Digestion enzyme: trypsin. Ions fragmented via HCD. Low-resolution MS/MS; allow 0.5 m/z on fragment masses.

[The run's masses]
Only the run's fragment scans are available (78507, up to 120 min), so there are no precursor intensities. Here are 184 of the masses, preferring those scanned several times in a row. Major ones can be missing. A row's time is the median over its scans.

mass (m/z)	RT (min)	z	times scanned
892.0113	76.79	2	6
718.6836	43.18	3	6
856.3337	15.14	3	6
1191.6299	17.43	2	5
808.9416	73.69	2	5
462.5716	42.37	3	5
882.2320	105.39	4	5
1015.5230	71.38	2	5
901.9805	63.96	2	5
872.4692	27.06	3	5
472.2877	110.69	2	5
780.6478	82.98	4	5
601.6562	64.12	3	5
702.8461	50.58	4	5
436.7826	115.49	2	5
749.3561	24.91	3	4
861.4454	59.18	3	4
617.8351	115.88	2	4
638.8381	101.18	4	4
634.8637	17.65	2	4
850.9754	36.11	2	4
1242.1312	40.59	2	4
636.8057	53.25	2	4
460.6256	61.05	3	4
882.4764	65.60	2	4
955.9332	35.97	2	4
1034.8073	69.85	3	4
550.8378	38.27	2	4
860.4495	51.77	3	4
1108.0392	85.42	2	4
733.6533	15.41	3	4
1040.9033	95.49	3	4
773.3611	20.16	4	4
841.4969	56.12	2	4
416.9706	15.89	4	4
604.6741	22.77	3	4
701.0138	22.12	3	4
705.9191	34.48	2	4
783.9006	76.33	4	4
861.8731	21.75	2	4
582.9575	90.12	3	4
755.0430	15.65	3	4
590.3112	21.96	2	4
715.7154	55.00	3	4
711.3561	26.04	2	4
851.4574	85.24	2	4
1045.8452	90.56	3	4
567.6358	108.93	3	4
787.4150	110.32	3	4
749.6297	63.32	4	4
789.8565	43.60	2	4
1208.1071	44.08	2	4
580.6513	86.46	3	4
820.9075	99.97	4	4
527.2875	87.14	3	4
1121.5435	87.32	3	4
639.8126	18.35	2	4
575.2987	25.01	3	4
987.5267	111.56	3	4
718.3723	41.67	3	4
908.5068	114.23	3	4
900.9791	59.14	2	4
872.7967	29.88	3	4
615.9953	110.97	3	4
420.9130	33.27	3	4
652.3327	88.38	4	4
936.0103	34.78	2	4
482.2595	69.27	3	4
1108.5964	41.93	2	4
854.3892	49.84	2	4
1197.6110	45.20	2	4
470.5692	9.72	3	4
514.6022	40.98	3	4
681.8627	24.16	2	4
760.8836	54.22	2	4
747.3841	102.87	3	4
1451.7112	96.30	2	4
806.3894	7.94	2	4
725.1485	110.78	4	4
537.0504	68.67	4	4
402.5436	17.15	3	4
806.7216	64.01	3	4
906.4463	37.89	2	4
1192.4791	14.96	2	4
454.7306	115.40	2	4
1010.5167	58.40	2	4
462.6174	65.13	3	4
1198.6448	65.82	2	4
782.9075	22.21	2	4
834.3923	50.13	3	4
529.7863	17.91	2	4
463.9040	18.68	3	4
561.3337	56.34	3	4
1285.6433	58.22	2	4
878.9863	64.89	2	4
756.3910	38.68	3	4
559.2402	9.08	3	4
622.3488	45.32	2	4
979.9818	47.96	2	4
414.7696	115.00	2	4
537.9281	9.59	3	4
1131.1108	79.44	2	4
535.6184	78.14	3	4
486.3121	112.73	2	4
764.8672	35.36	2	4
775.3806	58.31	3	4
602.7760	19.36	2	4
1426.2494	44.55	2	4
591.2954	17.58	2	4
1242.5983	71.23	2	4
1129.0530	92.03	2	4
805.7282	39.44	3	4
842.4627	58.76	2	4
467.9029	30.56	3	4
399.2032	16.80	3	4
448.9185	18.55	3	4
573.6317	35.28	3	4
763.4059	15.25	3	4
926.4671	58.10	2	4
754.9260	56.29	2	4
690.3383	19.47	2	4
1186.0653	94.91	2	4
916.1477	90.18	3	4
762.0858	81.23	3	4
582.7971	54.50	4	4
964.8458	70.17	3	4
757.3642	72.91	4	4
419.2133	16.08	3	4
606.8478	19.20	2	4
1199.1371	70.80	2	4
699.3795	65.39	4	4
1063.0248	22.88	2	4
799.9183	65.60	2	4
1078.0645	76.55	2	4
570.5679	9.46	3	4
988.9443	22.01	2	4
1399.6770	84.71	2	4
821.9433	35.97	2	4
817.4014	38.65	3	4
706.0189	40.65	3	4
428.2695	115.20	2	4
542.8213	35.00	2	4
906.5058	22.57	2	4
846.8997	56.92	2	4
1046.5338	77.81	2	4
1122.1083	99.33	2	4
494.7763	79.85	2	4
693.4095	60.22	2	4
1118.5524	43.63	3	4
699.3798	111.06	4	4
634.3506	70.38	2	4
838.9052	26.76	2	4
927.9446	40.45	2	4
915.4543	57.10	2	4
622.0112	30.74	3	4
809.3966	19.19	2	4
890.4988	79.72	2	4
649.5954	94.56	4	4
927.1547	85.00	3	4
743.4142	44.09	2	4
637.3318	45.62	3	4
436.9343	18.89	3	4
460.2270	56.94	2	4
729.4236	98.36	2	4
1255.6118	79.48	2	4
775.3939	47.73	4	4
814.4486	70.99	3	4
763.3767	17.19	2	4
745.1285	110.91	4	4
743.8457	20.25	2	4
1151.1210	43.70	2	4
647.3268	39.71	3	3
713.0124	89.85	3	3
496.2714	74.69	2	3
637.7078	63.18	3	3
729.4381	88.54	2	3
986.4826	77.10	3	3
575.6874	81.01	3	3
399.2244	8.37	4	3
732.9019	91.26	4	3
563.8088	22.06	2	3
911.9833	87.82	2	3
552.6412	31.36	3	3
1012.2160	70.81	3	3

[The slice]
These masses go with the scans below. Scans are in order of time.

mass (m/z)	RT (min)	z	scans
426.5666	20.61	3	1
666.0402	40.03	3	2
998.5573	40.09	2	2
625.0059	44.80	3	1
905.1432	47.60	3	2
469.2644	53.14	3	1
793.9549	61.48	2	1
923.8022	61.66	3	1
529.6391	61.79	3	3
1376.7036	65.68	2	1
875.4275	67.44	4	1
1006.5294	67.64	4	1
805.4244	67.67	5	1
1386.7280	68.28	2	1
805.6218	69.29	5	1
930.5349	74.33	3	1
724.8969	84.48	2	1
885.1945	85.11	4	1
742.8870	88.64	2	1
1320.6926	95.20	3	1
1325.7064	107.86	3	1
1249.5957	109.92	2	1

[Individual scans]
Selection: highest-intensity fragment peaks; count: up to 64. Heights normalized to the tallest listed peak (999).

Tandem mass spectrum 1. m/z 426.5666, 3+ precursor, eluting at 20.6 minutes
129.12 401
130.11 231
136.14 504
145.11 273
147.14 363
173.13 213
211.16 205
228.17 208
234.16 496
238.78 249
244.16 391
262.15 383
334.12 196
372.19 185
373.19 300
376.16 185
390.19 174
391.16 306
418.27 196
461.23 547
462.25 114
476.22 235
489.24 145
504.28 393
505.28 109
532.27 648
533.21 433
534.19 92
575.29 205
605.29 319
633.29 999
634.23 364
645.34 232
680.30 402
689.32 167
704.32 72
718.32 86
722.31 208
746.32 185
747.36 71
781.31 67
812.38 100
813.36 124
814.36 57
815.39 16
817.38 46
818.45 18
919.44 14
Possible identities: {"ARYLELAAQDK": "99%"}
Peak assignments: 147.14 y1 +K | 262.15 y2 +D | 390.19 y3 +Q | 461.23 y4 +A | 532.27 y5 +A | 645.34 y6 +L | 228.17 b2 +AR | 391.16 b3 +Y | 504.28 b4 +L | 633.29 b5 +E | 746.32 b6 +L | 817.38 b7 +A | 129.12 y1-H2O | 372.19 y3-H2O | 211.16 b2-NH3 | 136.14 imm Y | 462.25 y4+i | 505.28 b4+i | 634.23 b5+i | 747.36 b6+i | 818.45 b7+i

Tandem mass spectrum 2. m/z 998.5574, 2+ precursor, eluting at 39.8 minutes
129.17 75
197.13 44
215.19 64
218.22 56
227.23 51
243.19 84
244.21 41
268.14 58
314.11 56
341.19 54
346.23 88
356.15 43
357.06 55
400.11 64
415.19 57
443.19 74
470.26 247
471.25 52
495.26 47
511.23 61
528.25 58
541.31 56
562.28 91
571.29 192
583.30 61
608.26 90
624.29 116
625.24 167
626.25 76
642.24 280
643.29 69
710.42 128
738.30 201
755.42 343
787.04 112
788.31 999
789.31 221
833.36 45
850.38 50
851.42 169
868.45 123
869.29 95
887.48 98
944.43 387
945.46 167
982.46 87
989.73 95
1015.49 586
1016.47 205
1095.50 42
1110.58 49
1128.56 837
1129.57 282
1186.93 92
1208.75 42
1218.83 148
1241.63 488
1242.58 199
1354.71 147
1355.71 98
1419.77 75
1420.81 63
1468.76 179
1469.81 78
Possible identities: {"ITANQNLIIAGVPESEKAK": "99%"}
Peak assignments: 218.22 y2 +AK | 346.23 y3 +K | 562.28 y5 +SE | 788.31 y7 +PE | 887.48 y8 +V | 944.43 y9 +G | 1015.49 y10 +A | 1128.56 y11 +I | 1241.63 y12 +I | 1354.71 y13 +L | 1468.76 y14 +N | 215.19 b2 +IT | 400.11 b4 +AN | 528.25 b5 +Q | 642.24 b6 +N | 755.42 b7 +L | 868.45 b8 +I | 1208.75 b12 | 129.17 y1-H2O | 1110.58 y11-H2O | 197.13 b2-H2O | 268.14 b3-H2O | 511.23 b5-NH3 | 624.29 b6-H2O | 625.24 b6-NH3 | 738.30 b7-NH3 | 850.38 b8-H2O | 851.42 b8-NH3 | 989.73 p-H2O^2 | 626.25 b6-NH3+i | 643.29 b6+i | 789.31 y7+i | 945.46 y9+i | 1016.47 y10+i | 1129.57 y11+i | 1242.58 y12+i | 1355.71 y13+i | 1469.81 y14+i

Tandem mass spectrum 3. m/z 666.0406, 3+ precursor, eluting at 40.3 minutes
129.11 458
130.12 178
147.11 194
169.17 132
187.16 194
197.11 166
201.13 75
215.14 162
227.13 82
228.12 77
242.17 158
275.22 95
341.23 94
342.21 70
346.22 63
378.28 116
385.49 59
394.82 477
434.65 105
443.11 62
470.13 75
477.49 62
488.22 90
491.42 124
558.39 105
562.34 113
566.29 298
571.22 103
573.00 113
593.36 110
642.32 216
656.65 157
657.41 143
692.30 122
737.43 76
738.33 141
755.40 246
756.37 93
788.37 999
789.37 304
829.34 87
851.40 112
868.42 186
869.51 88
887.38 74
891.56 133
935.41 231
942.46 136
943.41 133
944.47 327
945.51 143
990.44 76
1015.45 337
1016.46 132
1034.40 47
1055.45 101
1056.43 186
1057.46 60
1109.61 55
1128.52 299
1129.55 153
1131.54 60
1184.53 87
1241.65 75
The same neutral mass as scan 2, in a different charge state and at about the same time. The peaks in common include that scan's y3, y5, y7, y8, y9, y10, y11 and y12.
Possible identities: {"ITANQNLIIAGVPESEKAK": "99%"}
Peak assignments: 147.11 y1 +K | 346.22 y3 +KA | 562.34 y5 +SE | 788.37 y7 +PE | 394.82 y7^2 | 887.38 y8 +V | 944.47 y9 +G | 1015.45 y10 +A | 1128.52 y11 +I | 1241.65 y12 +I | 571.22 y16^3 | 891.56 y17^2 +A | 942.46 y18^2 +T | 215.14 b2 +IT | 642.32 b6 | 755.40 b7 +L | 868.42 b8 +I | 491.42 b9^2 +I | 1109.61 b11 +AG | 129.11 y1-H2O | 201.13 y2-NH3 | 197.11 b2-H2O | 737.43 b7-H2O | 738.33 b7-NH3 | 851.40 b8-NH3 | 187.16 a2 | 756.37 b7+i | 789.37 y7+i | 869.51 b8+i | 945.51 y9+i | 1016.46 y10+i | 1129.55 y11+i

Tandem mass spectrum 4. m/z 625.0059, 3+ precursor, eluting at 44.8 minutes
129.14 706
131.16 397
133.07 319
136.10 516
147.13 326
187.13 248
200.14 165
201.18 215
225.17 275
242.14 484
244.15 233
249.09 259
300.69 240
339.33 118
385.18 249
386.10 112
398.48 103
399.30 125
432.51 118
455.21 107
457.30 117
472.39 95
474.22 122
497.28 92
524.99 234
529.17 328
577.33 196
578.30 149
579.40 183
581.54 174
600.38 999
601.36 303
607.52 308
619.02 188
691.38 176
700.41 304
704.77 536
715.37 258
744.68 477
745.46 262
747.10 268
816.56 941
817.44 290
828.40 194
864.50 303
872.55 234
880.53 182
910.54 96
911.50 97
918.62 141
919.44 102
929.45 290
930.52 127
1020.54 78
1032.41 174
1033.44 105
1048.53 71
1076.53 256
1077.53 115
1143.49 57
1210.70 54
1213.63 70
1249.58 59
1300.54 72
Possible identities: {"LQTMVSHFTIDPSRIK": "99%"}
Peak assignments: 147.13 y1 +K | 600.38 y5 | 300.69 y5^2 | 715.37 y6 +D | 828.40 y7 +I | 929.45 y8 +T | 1076.53 y9 +F | 1213.63 y10 +H | 607.52 y10^2 | 1300.54 y11 +S | 700.41 y12^2 +V | 816.56 y14^2 +TM | 880.53 y15^2 +Q | 242.14 b2 +LQ | 474.22 b4 +TM | 129.14 y1-H2O | 911.50 y8-H2O | 691.38 y12-H2O^2 | 225.17 b2-NH3 | 399.30 y3-NH3 or b7^2 | 619.02 p-H2O^3 | 601.36 y5+i | 930.52 y8+i | 1077.53 y9+i

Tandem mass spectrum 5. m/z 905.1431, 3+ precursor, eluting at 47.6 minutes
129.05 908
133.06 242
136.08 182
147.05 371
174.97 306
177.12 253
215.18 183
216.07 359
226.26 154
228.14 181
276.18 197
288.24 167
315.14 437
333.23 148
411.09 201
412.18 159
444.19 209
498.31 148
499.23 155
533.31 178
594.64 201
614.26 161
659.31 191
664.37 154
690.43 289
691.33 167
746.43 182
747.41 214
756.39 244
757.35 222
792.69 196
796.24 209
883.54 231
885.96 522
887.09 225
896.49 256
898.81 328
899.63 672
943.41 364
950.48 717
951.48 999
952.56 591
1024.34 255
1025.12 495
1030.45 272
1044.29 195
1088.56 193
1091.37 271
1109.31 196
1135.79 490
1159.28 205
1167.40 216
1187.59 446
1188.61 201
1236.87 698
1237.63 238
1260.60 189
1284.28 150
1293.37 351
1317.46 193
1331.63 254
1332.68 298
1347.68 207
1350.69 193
Possible identities: {"KISN[+0.9840]GEGVERVFQTHSPVVDSISVK": "95%"}
Peak assignments: 147.05 y1 +K | 333.23 y3 +SV | 533.31 y5 +SI | 747.41 y7 +VD | 943.41 y9 +PV | 1030.45 y10 +S | 1167.40 y11 +H | 1135.79 y21^2 | 1236.87 y23^2 +SN[+0.9840] | 1293.37 y24^2 +I | 444.19 b4 | 1317.46 b12 | 885.96 b16^2 | 1091.37 b20^2 | 129.05 y1-H2O | 228.14 y2-H2O | 659.31 b12^2 or a7 | 1284.28 b24^2 or y24-H2O^2

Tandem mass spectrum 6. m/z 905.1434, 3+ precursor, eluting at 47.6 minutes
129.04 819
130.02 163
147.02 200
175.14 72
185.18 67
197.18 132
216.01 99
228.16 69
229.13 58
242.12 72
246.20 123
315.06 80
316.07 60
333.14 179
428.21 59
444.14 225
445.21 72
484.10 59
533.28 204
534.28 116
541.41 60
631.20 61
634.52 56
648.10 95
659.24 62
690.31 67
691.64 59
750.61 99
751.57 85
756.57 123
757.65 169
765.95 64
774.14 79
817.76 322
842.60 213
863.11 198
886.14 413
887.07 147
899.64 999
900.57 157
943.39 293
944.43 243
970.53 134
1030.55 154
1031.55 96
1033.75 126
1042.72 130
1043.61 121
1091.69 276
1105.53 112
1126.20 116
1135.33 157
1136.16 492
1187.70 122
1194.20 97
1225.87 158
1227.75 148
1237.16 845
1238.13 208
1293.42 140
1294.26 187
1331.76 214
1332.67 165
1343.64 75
The same precursor as scan 5 and at about the same time. Shared peaks include that scan's b16^2, y1, y3, y5, y9, y10, y21^2 and y24^2.
Possible identities: {"KISN[+0.9840]GEGVERVFQTHSPVVDSISVK": "90%"}
Peak assignments: 147.02 y1 +K | 246.20 y2 +V | 333.14 y3 +S | 533.28 y5 +SI | 943.39 y9 | 1030.55 y10 +S | 1042.72 y19^2 | 1135.33 y21^2 +GE | 757.65 y21^3 | 1293.42 y24^2 +ISN[+0.9840] | 242.12 b2 +KI | 444.14 b4 +SN[+0.9840] | 774.14 b14^2 | 842.60 b15^2 +H | 886.14 b16^2 +S | 129.04 y1-H2O | 228.16 y2-H2O | 315.06 y3-H2O | 428.21 y4-H2O | 631.20 y6-NH3 | 1227.75 y23-H2O^2 | 484.10 b5-NH3 | 1033.75 b19^2 or y19-H2O^2 | 445.21 b4+i | 1031.55 y10+i

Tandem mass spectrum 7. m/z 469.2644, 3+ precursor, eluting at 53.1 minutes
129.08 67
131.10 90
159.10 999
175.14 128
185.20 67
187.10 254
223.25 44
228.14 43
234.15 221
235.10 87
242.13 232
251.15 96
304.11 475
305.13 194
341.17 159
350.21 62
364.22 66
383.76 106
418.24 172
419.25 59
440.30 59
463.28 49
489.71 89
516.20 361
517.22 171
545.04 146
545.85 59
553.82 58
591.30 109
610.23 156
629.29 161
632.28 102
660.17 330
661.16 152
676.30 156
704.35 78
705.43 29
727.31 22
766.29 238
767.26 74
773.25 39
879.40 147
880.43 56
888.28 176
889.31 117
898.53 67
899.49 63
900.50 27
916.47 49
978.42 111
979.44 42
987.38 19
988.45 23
Possible identities: {"SVLQVLHIPDER": "99%"}
Peak assignments: 175.14 y1 +R | 304.11 y2 +E | 516.20 y4 +PD | 629.29 y5 +I | 766.29 y6 +H | 383.76 y6^2 | 879.40 y7 +L | 978.42 y8 +V | 489.71 y8^2 | 553.82 y9^2 +Q | 610.23 y10^2 +L | 660.17 y11^2 +V | 187.10 b2 +SV | 159.10 a2 | 463.28 p-H2O^3 | 767.26 y6+i | 880.43 y7+i | 979.44 y8+i

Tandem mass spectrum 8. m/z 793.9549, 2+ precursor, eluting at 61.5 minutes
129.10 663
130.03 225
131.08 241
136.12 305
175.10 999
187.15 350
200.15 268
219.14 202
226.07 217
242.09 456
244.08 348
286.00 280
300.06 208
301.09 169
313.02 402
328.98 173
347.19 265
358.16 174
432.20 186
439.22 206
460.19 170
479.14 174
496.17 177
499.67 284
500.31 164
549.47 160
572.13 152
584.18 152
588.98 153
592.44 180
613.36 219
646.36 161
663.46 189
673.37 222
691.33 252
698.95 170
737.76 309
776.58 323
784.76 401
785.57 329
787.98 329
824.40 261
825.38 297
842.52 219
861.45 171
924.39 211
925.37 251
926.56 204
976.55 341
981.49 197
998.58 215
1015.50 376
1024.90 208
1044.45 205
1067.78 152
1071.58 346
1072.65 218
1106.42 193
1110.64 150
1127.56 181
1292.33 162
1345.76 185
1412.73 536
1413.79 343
Possible identities: {"LQAFEGVVIAIRN[+0.9840]R": "99%"}
Peak assignments: 175.10 y1 +R | 842.52 y7 | 998.58 y9 +GV | 499.67 y9^2 | 1127.56 y10 +E | 1345.76 y12 +AF | 673.37 y12^2 | 737.76 y13^2 +Q | 242.09 b2 +LQ | 313.02 b3 +A | 460.19 b4 +F | 646.36 b6 +EG | 1412.73 b13 | 613.36 y5-NH3 | 825.38 y7-NH3 | 981.49 y9-NH3 | 1110.64 y10-NH3 | 572.13 b5-NH3 | 432.20 a4 | 784.76 p-H2O^2 | 1413.79 b13+i

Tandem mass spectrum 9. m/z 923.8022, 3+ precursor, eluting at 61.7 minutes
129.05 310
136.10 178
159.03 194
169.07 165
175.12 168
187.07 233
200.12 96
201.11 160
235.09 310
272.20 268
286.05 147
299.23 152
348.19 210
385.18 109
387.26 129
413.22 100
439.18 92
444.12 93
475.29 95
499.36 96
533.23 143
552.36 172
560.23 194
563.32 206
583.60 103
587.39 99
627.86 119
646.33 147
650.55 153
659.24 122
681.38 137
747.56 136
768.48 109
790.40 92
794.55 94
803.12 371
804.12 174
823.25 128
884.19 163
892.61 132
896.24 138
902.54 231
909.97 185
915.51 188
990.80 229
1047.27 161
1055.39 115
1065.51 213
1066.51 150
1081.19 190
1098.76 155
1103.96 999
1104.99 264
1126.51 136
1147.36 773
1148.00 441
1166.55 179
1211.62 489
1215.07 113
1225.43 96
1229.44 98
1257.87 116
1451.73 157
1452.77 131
Possible identities: unidentified

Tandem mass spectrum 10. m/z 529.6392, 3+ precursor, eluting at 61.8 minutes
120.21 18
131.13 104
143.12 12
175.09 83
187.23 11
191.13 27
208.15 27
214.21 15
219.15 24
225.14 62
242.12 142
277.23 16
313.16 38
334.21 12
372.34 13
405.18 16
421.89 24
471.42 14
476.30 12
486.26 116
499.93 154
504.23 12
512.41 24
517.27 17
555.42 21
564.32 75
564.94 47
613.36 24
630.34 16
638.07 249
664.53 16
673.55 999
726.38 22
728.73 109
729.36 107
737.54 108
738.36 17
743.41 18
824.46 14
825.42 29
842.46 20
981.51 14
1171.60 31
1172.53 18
The same neutral mass as scan 8, at another charge and at about the same time. The peaks in common include scan 8's b2, b3, y1, y7, y9^2, y12^2 and y13^2.
Possible identities: {"LQAFEGVVIAIRN[+0.9840]R": "95%"}
Peak assignments: 175.09 y1 +R | 842.46 y7 | 421.89 y7^2 | 499.93 y9^2 +GV | 564.32 y10^2 +E | 638.07 y11^2 +F | 673.55 y12^2 +A | 737.54 y13^2 +Q | 242.12 b2 +LQ | 313.16 b3 +A | 613.36 y5-NH3 | 726.38 y6-NH3 | 825.42 y7-NH3 | 555.42 y10-H2O^2 | 225.14 b2-NH3 | 486.26 y13-H2O^3 or y13-NH3^3 | 728.73 y13-H2O^2 or y13-NH3^2

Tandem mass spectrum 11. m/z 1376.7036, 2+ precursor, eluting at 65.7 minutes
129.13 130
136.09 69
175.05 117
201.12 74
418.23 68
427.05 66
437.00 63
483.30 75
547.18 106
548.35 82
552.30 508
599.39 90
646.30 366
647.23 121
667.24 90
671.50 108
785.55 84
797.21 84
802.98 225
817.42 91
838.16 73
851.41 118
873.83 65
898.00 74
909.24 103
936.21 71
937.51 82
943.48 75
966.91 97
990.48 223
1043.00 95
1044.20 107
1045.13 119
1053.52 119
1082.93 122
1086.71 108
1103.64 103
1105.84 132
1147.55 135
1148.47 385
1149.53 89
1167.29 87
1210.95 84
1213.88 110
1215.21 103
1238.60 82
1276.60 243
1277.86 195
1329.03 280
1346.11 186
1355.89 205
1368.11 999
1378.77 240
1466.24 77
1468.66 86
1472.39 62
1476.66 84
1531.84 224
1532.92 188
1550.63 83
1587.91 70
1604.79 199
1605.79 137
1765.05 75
Possible identities: {"MSLKSPEYPDGRDIIVIGNDITYR": "90%"}
Peak assignments: 175.05 y1 +R | 552.30 y4 +ITY | 667.24 y5 +D | 838.16 y7 +GN | 1276.60 y11 | 1604.79 y14 +GRD | 802.98 y14^2 | 909.24 y16^2 +PD | 990.48 y17^2 +Y | 1103.64 y19^2 +PE | 1147.55 y20^2 +S | 547.18 b5 | 936.21 b8 +PEY | 1148.47 b10 +PD | 1476.66 b13 +GRD | 1587.91 y14-NH3 | 851.41 y15-H2O^2 | 201.12 b2-H2O | 1368.11 p-H2O^2 | 136.09 imm Y | 1149.53 b10+i | 1605.79 y14+i

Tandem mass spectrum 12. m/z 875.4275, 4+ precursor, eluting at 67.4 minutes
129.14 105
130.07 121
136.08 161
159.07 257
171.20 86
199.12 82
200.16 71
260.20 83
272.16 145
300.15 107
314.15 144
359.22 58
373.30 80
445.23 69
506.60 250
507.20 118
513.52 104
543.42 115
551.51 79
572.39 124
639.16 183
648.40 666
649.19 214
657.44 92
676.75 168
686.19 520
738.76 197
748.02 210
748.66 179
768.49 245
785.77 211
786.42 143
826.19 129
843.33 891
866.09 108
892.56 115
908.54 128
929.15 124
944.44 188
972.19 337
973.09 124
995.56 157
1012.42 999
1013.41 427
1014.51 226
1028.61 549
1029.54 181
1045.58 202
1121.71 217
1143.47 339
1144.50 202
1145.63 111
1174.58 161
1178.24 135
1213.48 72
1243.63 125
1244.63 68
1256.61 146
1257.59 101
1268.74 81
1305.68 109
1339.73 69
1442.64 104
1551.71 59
Possible identities: {"HSEYNPSSTERLHLYQIWIMPEENGITPR at M+1": "90%"}
Peak assignments: 272.16 y2 +PR | 373.30 y3 +T | 543.42 y5 +GI | 657.44 y6 +N | 786.42 y7 +E | 1012.42 y9 +PE | 1143.47 y10 +M | 572.39 y10^2 | 1256.61 y11 +I | 1442.64 y12 +W | 551.51 b14^3 | 972.19 b16^2 +YQ | 648.40 b16^3 | 1028.61 b17^2 +I | 686.19 b17^3 | 1121.71 b18^2 +W | 1178.24 b19^2 +I | 1243.63 b20^2 +M | 768.49 y7-H2O | 995.56 y9-NH3 | 1174.58 y19-H2O^2 | 136.08 imm Y | 159.07 imm W | 1013.41 y9+i | 1144.50 y10+i | 1257.59 y11+i

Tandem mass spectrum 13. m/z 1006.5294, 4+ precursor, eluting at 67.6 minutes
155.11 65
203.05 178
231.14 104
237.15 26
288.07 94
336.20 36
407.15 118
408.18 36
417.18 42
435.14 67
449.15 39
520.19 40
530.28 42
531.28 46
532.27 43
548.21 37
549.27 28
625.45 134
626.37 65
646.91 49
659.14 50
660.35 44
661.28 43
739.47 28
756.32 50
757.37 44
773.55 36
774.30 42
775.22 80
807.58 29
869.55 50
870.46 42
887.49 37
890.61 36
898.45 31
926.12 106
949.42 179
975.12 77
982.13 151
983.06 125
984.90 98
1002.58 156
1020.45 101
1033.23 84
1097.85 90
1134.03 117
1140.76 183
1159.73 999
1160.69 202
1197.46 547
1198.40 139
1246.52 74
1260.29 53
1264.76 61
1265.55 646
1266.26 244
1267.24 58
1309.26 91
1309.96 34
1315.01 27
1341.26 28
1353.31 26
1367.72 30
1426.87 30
Possible identities: {"VMGFIGGTSDRPAPISDKEVDAIMNRLQQVGDKPRPK": "90%"}
Peak assignments: 625.45 y5 | 1265.55 y11 | 890.61 y15^2 | 926.12 y16^2 +A | 1033.23 y18^2 +VD | 1097.85 y19^2 +E | 775.22 y20^3 +K | 1367.72 y24^2 | 1159.73 y32^3 | 1197.46 y33^3 +I | 231.14 b2 +VM | 288.07 b3 +G | 435.14 b4 +F | 548.21 b5 +I | 417.18 b4-H2O | 530.28 b5-H2O | 203.05 a2 | 407.15 a4 | 1020.45 y27^3 or b20-H2O^2 | 626.37 y5+i

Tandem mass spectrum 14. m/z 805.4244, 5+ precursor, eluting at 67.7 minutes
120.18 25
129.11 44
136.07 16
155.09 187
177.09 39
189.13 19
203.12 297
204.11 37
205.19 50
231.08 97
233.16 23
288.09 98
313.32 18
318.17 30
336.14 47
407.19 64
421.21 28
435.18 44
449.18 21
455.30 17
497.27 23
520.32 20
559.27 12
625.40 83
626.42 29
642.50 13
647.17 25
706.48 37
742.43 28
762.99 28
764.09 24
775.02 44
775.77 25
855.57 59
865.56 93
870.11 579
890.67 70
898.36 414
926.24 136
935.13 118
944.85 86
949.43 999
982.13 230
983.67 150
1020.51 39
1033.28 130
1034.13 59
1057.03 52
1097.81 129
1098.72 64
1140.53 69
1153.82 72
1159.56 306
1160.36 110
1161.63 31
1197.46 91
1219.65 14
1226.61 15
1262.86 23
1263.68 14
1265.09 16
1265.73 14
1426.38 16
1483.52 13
Same neutral mass as scan 13, in a different charge state and at about the same time. Recurring here: scan 13's y5, y11, y15^2, y16^2, y18^2, y19^2, y20^3 and y32^3.
Possible identities: {"VMGFIGGTSDRPAPISDKEVDAIMNRLQQVGDKPRPK": "99%"}
Peak assignments: 497.27 y4 | 625.40 y5 +K | 1265.73 y11 | 890.67 y15^2 | 926.24 y16^2 +A | 983.67 y17^2 +D | 1033.28 y18^2 +V | 1097.81 y19^2 +E | 1161.63 y20^2 +K | 775.02 y20^3 | 1262.86 y22^2 +SD | 1140.53 y31^3 | 1159.56 y32^3 +G | 231.08 b2 +VM | 288.09 b3 +G | 435.18 b4 +F | 129.11 y1-H2O | 203.12 a2 | 407.19 a4 | 120.18 imm F | 626.42 y5+i

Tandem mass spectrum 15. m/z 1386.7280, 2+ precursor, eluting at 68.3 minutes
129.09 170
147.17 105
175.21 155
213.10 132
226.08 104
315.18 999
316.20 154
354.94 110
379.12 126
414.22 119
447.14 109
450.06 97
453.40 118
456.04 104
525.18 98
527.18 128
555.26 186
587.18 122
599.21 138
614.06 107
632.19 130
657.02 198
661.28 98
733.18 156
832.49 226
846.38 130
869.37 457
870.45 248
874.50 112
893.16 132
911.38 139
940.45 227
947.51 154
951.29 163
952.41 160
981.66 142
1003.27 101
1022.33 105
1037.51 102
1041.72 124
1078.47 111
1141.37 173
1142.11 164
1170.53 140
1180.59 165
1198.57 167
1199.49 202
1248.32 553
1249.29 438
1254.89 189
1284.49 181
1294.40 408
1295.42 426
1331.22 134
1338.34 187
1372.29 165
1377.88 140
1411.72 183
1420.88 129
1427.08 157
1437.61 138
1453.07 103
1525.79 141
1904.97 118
Possible identities: {"TYNASITLQQQLKELTAPDENVPAK": "99%"}
Peak assignments: 147.17 y1 +K | 315.18 y3 +PA | 414.22 y4 +V | 869.37 y8 | 940.45 y9 +A | 1411.72 y13 | 1254.89 y23^2 | 379.12 b3 +TYN | 450.06 b4 +A | 129.09 y1-H2O | 632.19 b6-H2O | 846.38 b8-H2O | 1377.88 p-H2O^2 | 870.45 y8+i

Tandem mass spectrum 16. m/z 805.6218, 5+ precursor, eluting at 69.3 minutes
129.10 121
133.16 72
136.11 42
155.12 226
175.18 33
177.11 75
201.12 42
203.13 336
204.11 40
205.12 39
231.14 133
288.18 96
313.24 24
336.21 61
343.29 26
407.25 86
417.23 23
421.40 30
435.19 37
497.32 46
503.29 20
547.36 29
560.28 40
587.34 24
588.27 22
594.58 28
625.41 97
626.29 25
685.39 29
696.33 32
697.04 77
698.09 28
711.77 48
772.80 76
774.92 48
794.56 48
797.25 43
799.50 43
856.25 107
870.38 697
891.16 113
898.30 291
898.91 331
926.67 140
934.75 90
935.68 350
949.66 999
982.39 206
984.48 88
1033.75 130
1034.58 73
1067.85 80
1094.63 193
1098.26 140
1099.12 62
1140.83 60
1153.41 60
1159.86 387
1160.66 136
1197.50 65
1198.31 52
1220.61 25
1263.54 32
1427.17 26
Possible identities: {"VMGFIGGTSDRPAPISDKEVDAIMN[+0.9840]RLQQVGDKPRPK": "40%", "VMGFIGGTSDRPAPISDKEVDAIMNRLQ[+0.9840]QVGDKPRPK": "25%", "VMGFIGGTSDRPAPISDKEVDAIMNRLQQ[+0.9840]VGDKPRPK": "25%", "VMGFIGGTSDRPAPISDKEVDAIMNR[+0.9840]LQQVGDKPRPK": "5%"}
Positional isomers that this scan does not fully resolve.
Peak assignments (top candidate): 497.32 y4 | 625.41 y5 +K | 313.24 y5^2 | 891.16 y15^2 | 926.67 y16^2 +A | 984.48 y17^2 +D | 1033.75 y18^2 +V | 1098.26 y19^2 +E | 1140.83 y31^3 | 1159.86 y32^3 +G | 1197.50 y33^3 +I | 231.14 b2 +VM | 288.18 b3 +G | 435.19 b4 +F | 129.10 y1-H2O | 417.23 b4-H2O | 587.34 b6-H2O | 203.13 a2 | 407.25 a4 | 626.29 y5+i

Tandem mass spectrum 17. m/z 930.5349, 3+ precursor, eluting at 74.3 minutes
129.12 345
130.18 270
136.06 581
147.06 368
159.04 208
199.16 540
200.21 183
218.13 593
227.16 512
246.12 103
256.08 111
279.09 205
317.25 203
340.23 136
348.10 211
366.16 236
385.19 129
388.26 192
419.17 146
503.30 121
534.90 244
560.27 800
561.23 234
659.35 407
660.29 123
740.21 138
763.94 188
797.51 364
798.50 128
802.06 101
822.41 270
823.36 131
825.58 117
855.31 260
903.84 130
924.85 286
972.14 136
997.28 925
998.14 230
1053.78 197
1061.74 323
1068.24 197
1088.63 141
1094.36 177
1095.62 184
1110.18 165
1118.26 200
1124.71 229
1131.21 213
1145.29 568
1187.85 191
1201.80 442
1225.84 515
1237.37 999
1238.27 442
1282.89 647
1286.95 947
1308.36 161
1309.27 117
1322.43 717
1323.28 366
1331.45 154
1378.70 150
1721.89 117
Possible identities: {"LILSQLGEEGRLLAIDRDPQAIAVAK": "99%"}
Peak assignments: 147.06 y1 +K | 218.13 y2 +A | 317.25 y3 +V | 159.04 y3^2 | 388.26 y4 +A | 797.51 y8 | 534.90 y10^2 +RD | 903.84 y17^2 | 1061.74 y20^2 +GEE | 1118.26 y21^2 +L | 1225.84 y23^2 +SQ | 855.31 y24^3 +L | 227.16 b2 +LI | 340.23 b3 +L | 1721.89 b16 | 997.28 b18^2 +RD | 1145.29 b21^2 +PQA | 763.94 b21^3 | 1201.80 b22^2 +I | 1237.37 b23^2 +A | 1286.95 b24^2 +V | 1322.43 b25^2 +A | 129.12 y1-H2O | 199.16 a2 | 924.85 p-H2O^3 | 798.50 y8+i

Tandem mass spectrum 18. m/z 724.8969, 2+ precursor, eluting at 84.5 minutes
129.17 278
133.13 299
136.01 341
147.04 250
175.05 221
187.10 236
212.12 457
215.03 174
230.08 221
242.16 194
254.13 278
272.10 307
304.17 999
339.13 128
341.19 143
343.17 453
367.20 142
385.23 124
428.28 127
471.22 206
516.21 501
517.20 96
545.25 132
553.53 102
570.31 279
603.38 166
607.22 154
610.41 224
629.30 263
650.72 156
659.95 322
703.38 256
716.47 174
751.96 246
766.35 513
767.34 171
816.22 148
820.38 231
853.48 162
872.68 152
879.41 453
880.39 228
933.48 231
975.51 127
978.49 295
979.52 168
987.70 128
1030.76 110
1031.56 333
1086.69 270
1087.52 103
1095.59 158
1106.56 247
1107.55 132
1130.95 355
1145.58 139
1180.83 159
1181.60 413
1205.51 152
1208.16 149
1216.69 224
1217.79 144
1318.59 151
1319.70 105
Relative to scan 7, the neutral mass is about 43.01 Da heavier. Shared peaks include scan 7's y2, y4, y5, y6, y7, y8, y10^2 and y11^2. Shifted by that mass: scan 7's b2 to 230.08.
Possible identities: {"[+43.0058]-SVLQVLHIPDER": "85%"}
Peak assignments: 175.05 y1 +R | 304.17 y2 +E | 516.21 y4 +PD | 629.30 y5 +I | 766.35 y6 +H | 879.41 y7 +L | 978.49 y8 +V | 1106.56 y9 +Q | 610.41 y10^2 +L | 1318.59 y11 +V | 659.95 y11^2 | 230.08 b2 +[+43.0058]-SV | 343.17 b3 +L | 471.22 b4 +Q | 570.31 b5 +V | 820.38 b7 +LH | 933.48 b8 +I | 1145.58 b10 +PD | 212.12 b2-H2O | 517.20 y4+i | 767.34 y6+i | 880.39 y7+i | 979.52 y8+i | 1107.55 y9+i | 1319.70 y11+i

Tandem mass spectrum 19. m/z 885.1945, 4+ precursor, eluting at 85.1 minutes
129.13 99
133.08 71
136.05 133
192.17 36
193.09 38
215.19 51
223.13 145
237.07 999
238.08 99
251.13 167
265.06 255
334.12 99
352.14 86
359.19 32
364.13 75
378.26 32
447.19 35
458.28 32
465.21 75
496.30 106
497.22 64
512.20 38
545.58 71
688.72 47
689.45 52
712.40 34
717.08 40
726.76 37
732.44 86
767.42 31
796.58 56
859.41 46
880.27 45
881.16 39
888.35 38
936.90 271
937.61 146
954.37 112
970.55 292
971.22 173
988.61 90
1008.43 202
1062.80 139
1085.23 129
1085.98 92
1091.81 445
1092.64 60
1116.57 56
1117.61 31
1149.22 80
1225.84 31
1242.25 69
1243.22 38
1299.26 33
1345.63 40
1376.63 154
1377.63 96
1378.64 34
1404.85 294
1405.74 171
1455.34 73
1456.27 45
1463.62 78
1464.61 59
Possible identities: {"TYSYLTPDLWKETVFTKSPYQEFTDHLVK at M+1": "85%"}
Peak assignments: 359.19 y3 +LVK | 496.30 y4 +H | 712.40 y6 +TD | 859.41 y7 +F | 988.61 y8 +E | 1116.57 y9 +Q | 1376.63 y11 +PY | 688.72 y11^2 | 732.44 y12^2 +S | 796.58 y13^2 +K | 1085.23 y18^2 | 1149.22 y19^2 +K | 1242.25 y20^2 +W | 1404.85 y23^2 +PDL | 1008.43 y25^3 +LT | 1062.80 y26^3 +Y | 1091.81 y27^3 +S | 265.06 b2 +TY | 352.14 b3 +S | 129.13 y1-H2O | 334.12 b3-H2O | 237.07 a2 | 136.05 imm Y | 1117.61 y9+i | 1377.63 y11+i

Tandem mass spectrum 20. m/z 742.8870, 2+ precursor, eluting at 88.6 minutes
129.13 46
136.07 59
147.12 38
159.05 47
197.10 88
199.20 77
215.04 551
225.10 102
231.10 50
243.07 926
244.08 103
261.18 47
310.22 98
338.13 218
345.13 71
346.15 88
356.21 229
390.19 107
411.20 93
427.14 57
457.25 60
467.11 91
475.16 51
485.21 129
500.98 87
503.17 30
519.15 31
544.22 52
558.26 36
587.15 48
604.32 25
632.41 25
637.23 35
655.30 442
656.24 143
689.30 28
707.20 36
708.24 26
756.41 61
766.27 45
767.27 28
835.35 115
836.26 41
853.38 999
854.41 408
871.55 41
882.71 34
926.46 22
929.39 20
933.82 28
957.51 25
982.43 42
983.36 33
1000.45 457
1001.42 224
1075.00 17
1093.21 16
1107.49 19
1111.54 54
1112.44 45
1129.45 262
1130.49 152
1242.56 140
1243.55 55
Possible identities: {"ELLEFPTPFTYK": "99%"}
Peak assignments: 147.12 y1 +K | 310.22 y2 +Y | 411.20 y3 +T | 558.26 y4 +F | 655.30 y5 +P | 756.41 y6 +T | 853.38 y7 +P | 427.14 y7^2 | 1000.45 y8 +F | 500.98 y8^2 | 1129.45 y9 +E | 1242.56 y10 +L | 243.07 b2 +EL | 356.21 b3 +L | 485.21 b4 +E | 632.41 b5 +F | 129.13 y1-H2O | 637.23 y5-H2O | 835.35 y7-H2O | 982.43 y8-H2O | 1111.54 y9-H2O | 225.10 b2-H2O | 338.13 b3-H2O | 467.11 b4-H2O | 215.04 a2 | 457.25 a4 | 604.32 a5 | 136.07 imm Y | 656.24 y5+i | 836.26 y7-H2O+i | 854.41 y7+i | 1001.42 y8+i | 1130.49 y9+i | 1243.55 y10+i

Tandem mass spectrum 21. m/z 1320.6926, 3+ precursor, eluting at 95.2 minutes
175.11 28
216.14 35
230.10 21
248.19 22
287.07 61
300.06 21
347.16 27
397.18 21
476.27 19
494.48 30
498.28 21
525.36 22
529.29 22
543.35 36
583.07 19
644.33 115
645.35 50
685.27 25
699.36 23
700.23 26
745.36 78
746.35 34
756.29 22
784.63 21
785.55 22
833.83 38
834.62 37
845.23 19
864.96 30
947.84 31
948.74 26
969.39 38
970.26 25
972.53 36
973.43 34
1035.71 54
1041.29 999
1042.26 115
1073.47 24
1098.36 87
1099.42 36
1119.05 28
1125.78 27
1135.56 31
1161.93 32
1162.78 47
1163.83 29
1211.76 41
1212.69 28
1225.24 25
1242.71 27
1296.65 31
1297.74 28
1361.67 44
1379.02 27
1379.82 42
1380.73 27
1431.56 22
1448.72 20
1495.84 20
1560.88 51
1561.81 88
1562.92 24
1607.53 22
Possible identities: {"GATIPYHPSLSLGTVLLSANQGFSVQGQYGAVTPAEVTK at M+1": "90%"}
Peak assignments: 248.19 y2 +TK | 347.16 y3 +V | 476.27 y4 +E | 644.33 y6 +PA | 745.36 y7 +T | 972.53 y10 +GAV | 1135.56 y11 +Y | 1448.72 y14 +QGQ | 1041.29 y20^2 | 1361.67 y27^2 | 1561.81 y31^2 | 529.29 y5-H2O | 645.35 y6+i | 746.35 y7+i

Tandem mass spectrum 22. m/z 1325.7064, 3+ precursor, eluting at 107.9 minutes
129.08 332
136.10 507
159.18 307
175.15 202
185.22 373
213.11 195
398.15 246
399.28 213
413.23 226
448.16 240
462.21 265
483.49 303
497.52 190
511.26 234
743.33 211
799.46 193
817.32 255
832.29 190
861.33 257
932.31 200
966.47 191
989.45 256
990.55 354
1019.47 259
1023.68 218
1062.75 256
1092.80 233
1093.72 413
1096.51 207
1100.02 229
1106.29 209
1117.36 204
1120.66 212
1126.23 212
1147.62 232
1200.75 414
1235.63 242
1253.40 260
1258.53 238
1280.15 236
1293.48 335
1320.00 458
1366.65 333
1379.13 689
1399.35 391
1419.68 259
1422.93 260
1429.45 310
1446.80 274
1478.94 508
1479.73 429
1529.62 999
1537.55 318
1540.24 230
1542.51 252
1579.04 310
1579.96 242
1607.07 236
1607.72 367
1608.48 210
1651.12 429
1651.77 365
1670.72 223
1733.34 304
Possible identities: unassigned

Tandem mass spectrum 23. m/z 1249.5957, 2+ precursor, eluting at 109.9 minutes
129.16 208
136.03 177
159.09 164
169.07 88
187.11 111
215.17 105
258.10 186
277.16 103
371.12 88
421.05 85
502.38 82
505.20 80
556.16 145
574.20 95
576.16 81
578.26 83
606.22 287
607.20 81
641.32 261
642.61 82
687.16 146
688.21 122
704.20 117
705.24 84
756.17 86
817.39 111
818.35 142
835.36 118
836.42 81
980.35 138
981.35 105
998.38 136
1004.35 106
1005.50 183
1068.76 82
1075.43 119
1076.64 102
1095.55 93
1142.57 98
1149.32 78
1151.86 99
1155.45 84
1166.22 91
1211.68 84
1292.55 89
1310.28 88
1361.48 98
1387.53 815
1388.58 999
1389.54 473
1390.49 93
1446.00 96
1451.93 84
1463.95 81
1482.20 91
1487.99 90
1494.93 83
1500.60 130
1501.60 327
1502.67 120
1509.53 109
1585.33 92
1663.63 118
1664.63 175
Possible identities: {"QEYTSLLYIPSQAPWDMWNR": "90%"}
Peak assignments: 606.22 y4 | 1004.35 y7 +PWD | 1075.43 y8 +A | 1387.53 y11 +PSQ | 1500.60 y12 +I | 1663.63 y13 +Y | 258.10 b2 +QE | 421.05 b3 +Y | 835.36 b7 | 998.38 b8 +Y | 505.20 b4-NH3 | 817.39 b7-H2O | 818.35 b7-NH3 | 980.35 b8-H2O | 704.20 y5-NH3 or b6-H2O | 136.03 imm Y | 159.09 imm W | 607.20 y4+i | 836.42 b7+i

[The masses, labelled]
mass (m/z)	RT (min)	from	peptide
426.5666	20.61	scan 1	ARYLELAAQDK
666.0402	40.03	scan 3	ITANQNLIIAGVPESEKAK
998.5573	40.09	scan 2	ITANQNLIIAGVPESEKAK
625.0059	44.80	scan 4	LQTMVSHFTIDPSRIK
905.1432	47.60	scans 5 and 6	KISN[+0.9840]GEGVERVFQTHSPVVDSISVK
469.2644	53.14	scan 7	SVLQVLHIPDER
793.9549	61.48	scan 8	LQAFEGVVIAIRN[+0.9840]R
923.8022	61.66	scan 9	unlabelled
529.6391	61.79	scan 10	LQAFEGVVIAIRN[+0.9840]R
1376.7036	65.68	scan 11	MSLKSPEYPDGRDIIVIGNDITYR
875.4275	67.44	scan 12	HSEYNPSSTERLHLYQIWIMPEENGITPR at M+1
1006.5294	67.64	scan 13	VMGFIGGTSDRPAPISDKEVDAIMNRLQQVGDKPRPK
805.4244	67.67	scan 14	VMGFIGGTSDRPAPISDKEVDAIMNRLQQVGDKPRPK
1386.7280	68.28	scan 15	TYNASITLQQQLKELTAPDENVPAK
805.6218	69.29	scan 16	VMGFIGGTSDRPAPISDKEVDAIMN[+0.9840]RLQQVGDKPRPK (site uncertain)
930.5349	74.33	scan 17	LILSQLGEEGRLLAIDRDPQAIAVAK
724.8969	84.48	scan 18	[+43.0058]-SVLQVLHIPDER
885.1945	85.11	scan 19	TYSYLTPDLWKETVFTKSPYQEFTDHLVK at M+1
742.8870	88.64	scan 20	ELLEFPTPFTYK
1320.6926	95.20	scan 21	GATIPYHPSLSLGTVLLSANQGFSVQGQYGAVTPAEVTK at M+1
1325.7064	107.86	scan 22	unlabelled
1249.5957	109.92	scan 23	QEYTSLLYIPSQAPWDMWNR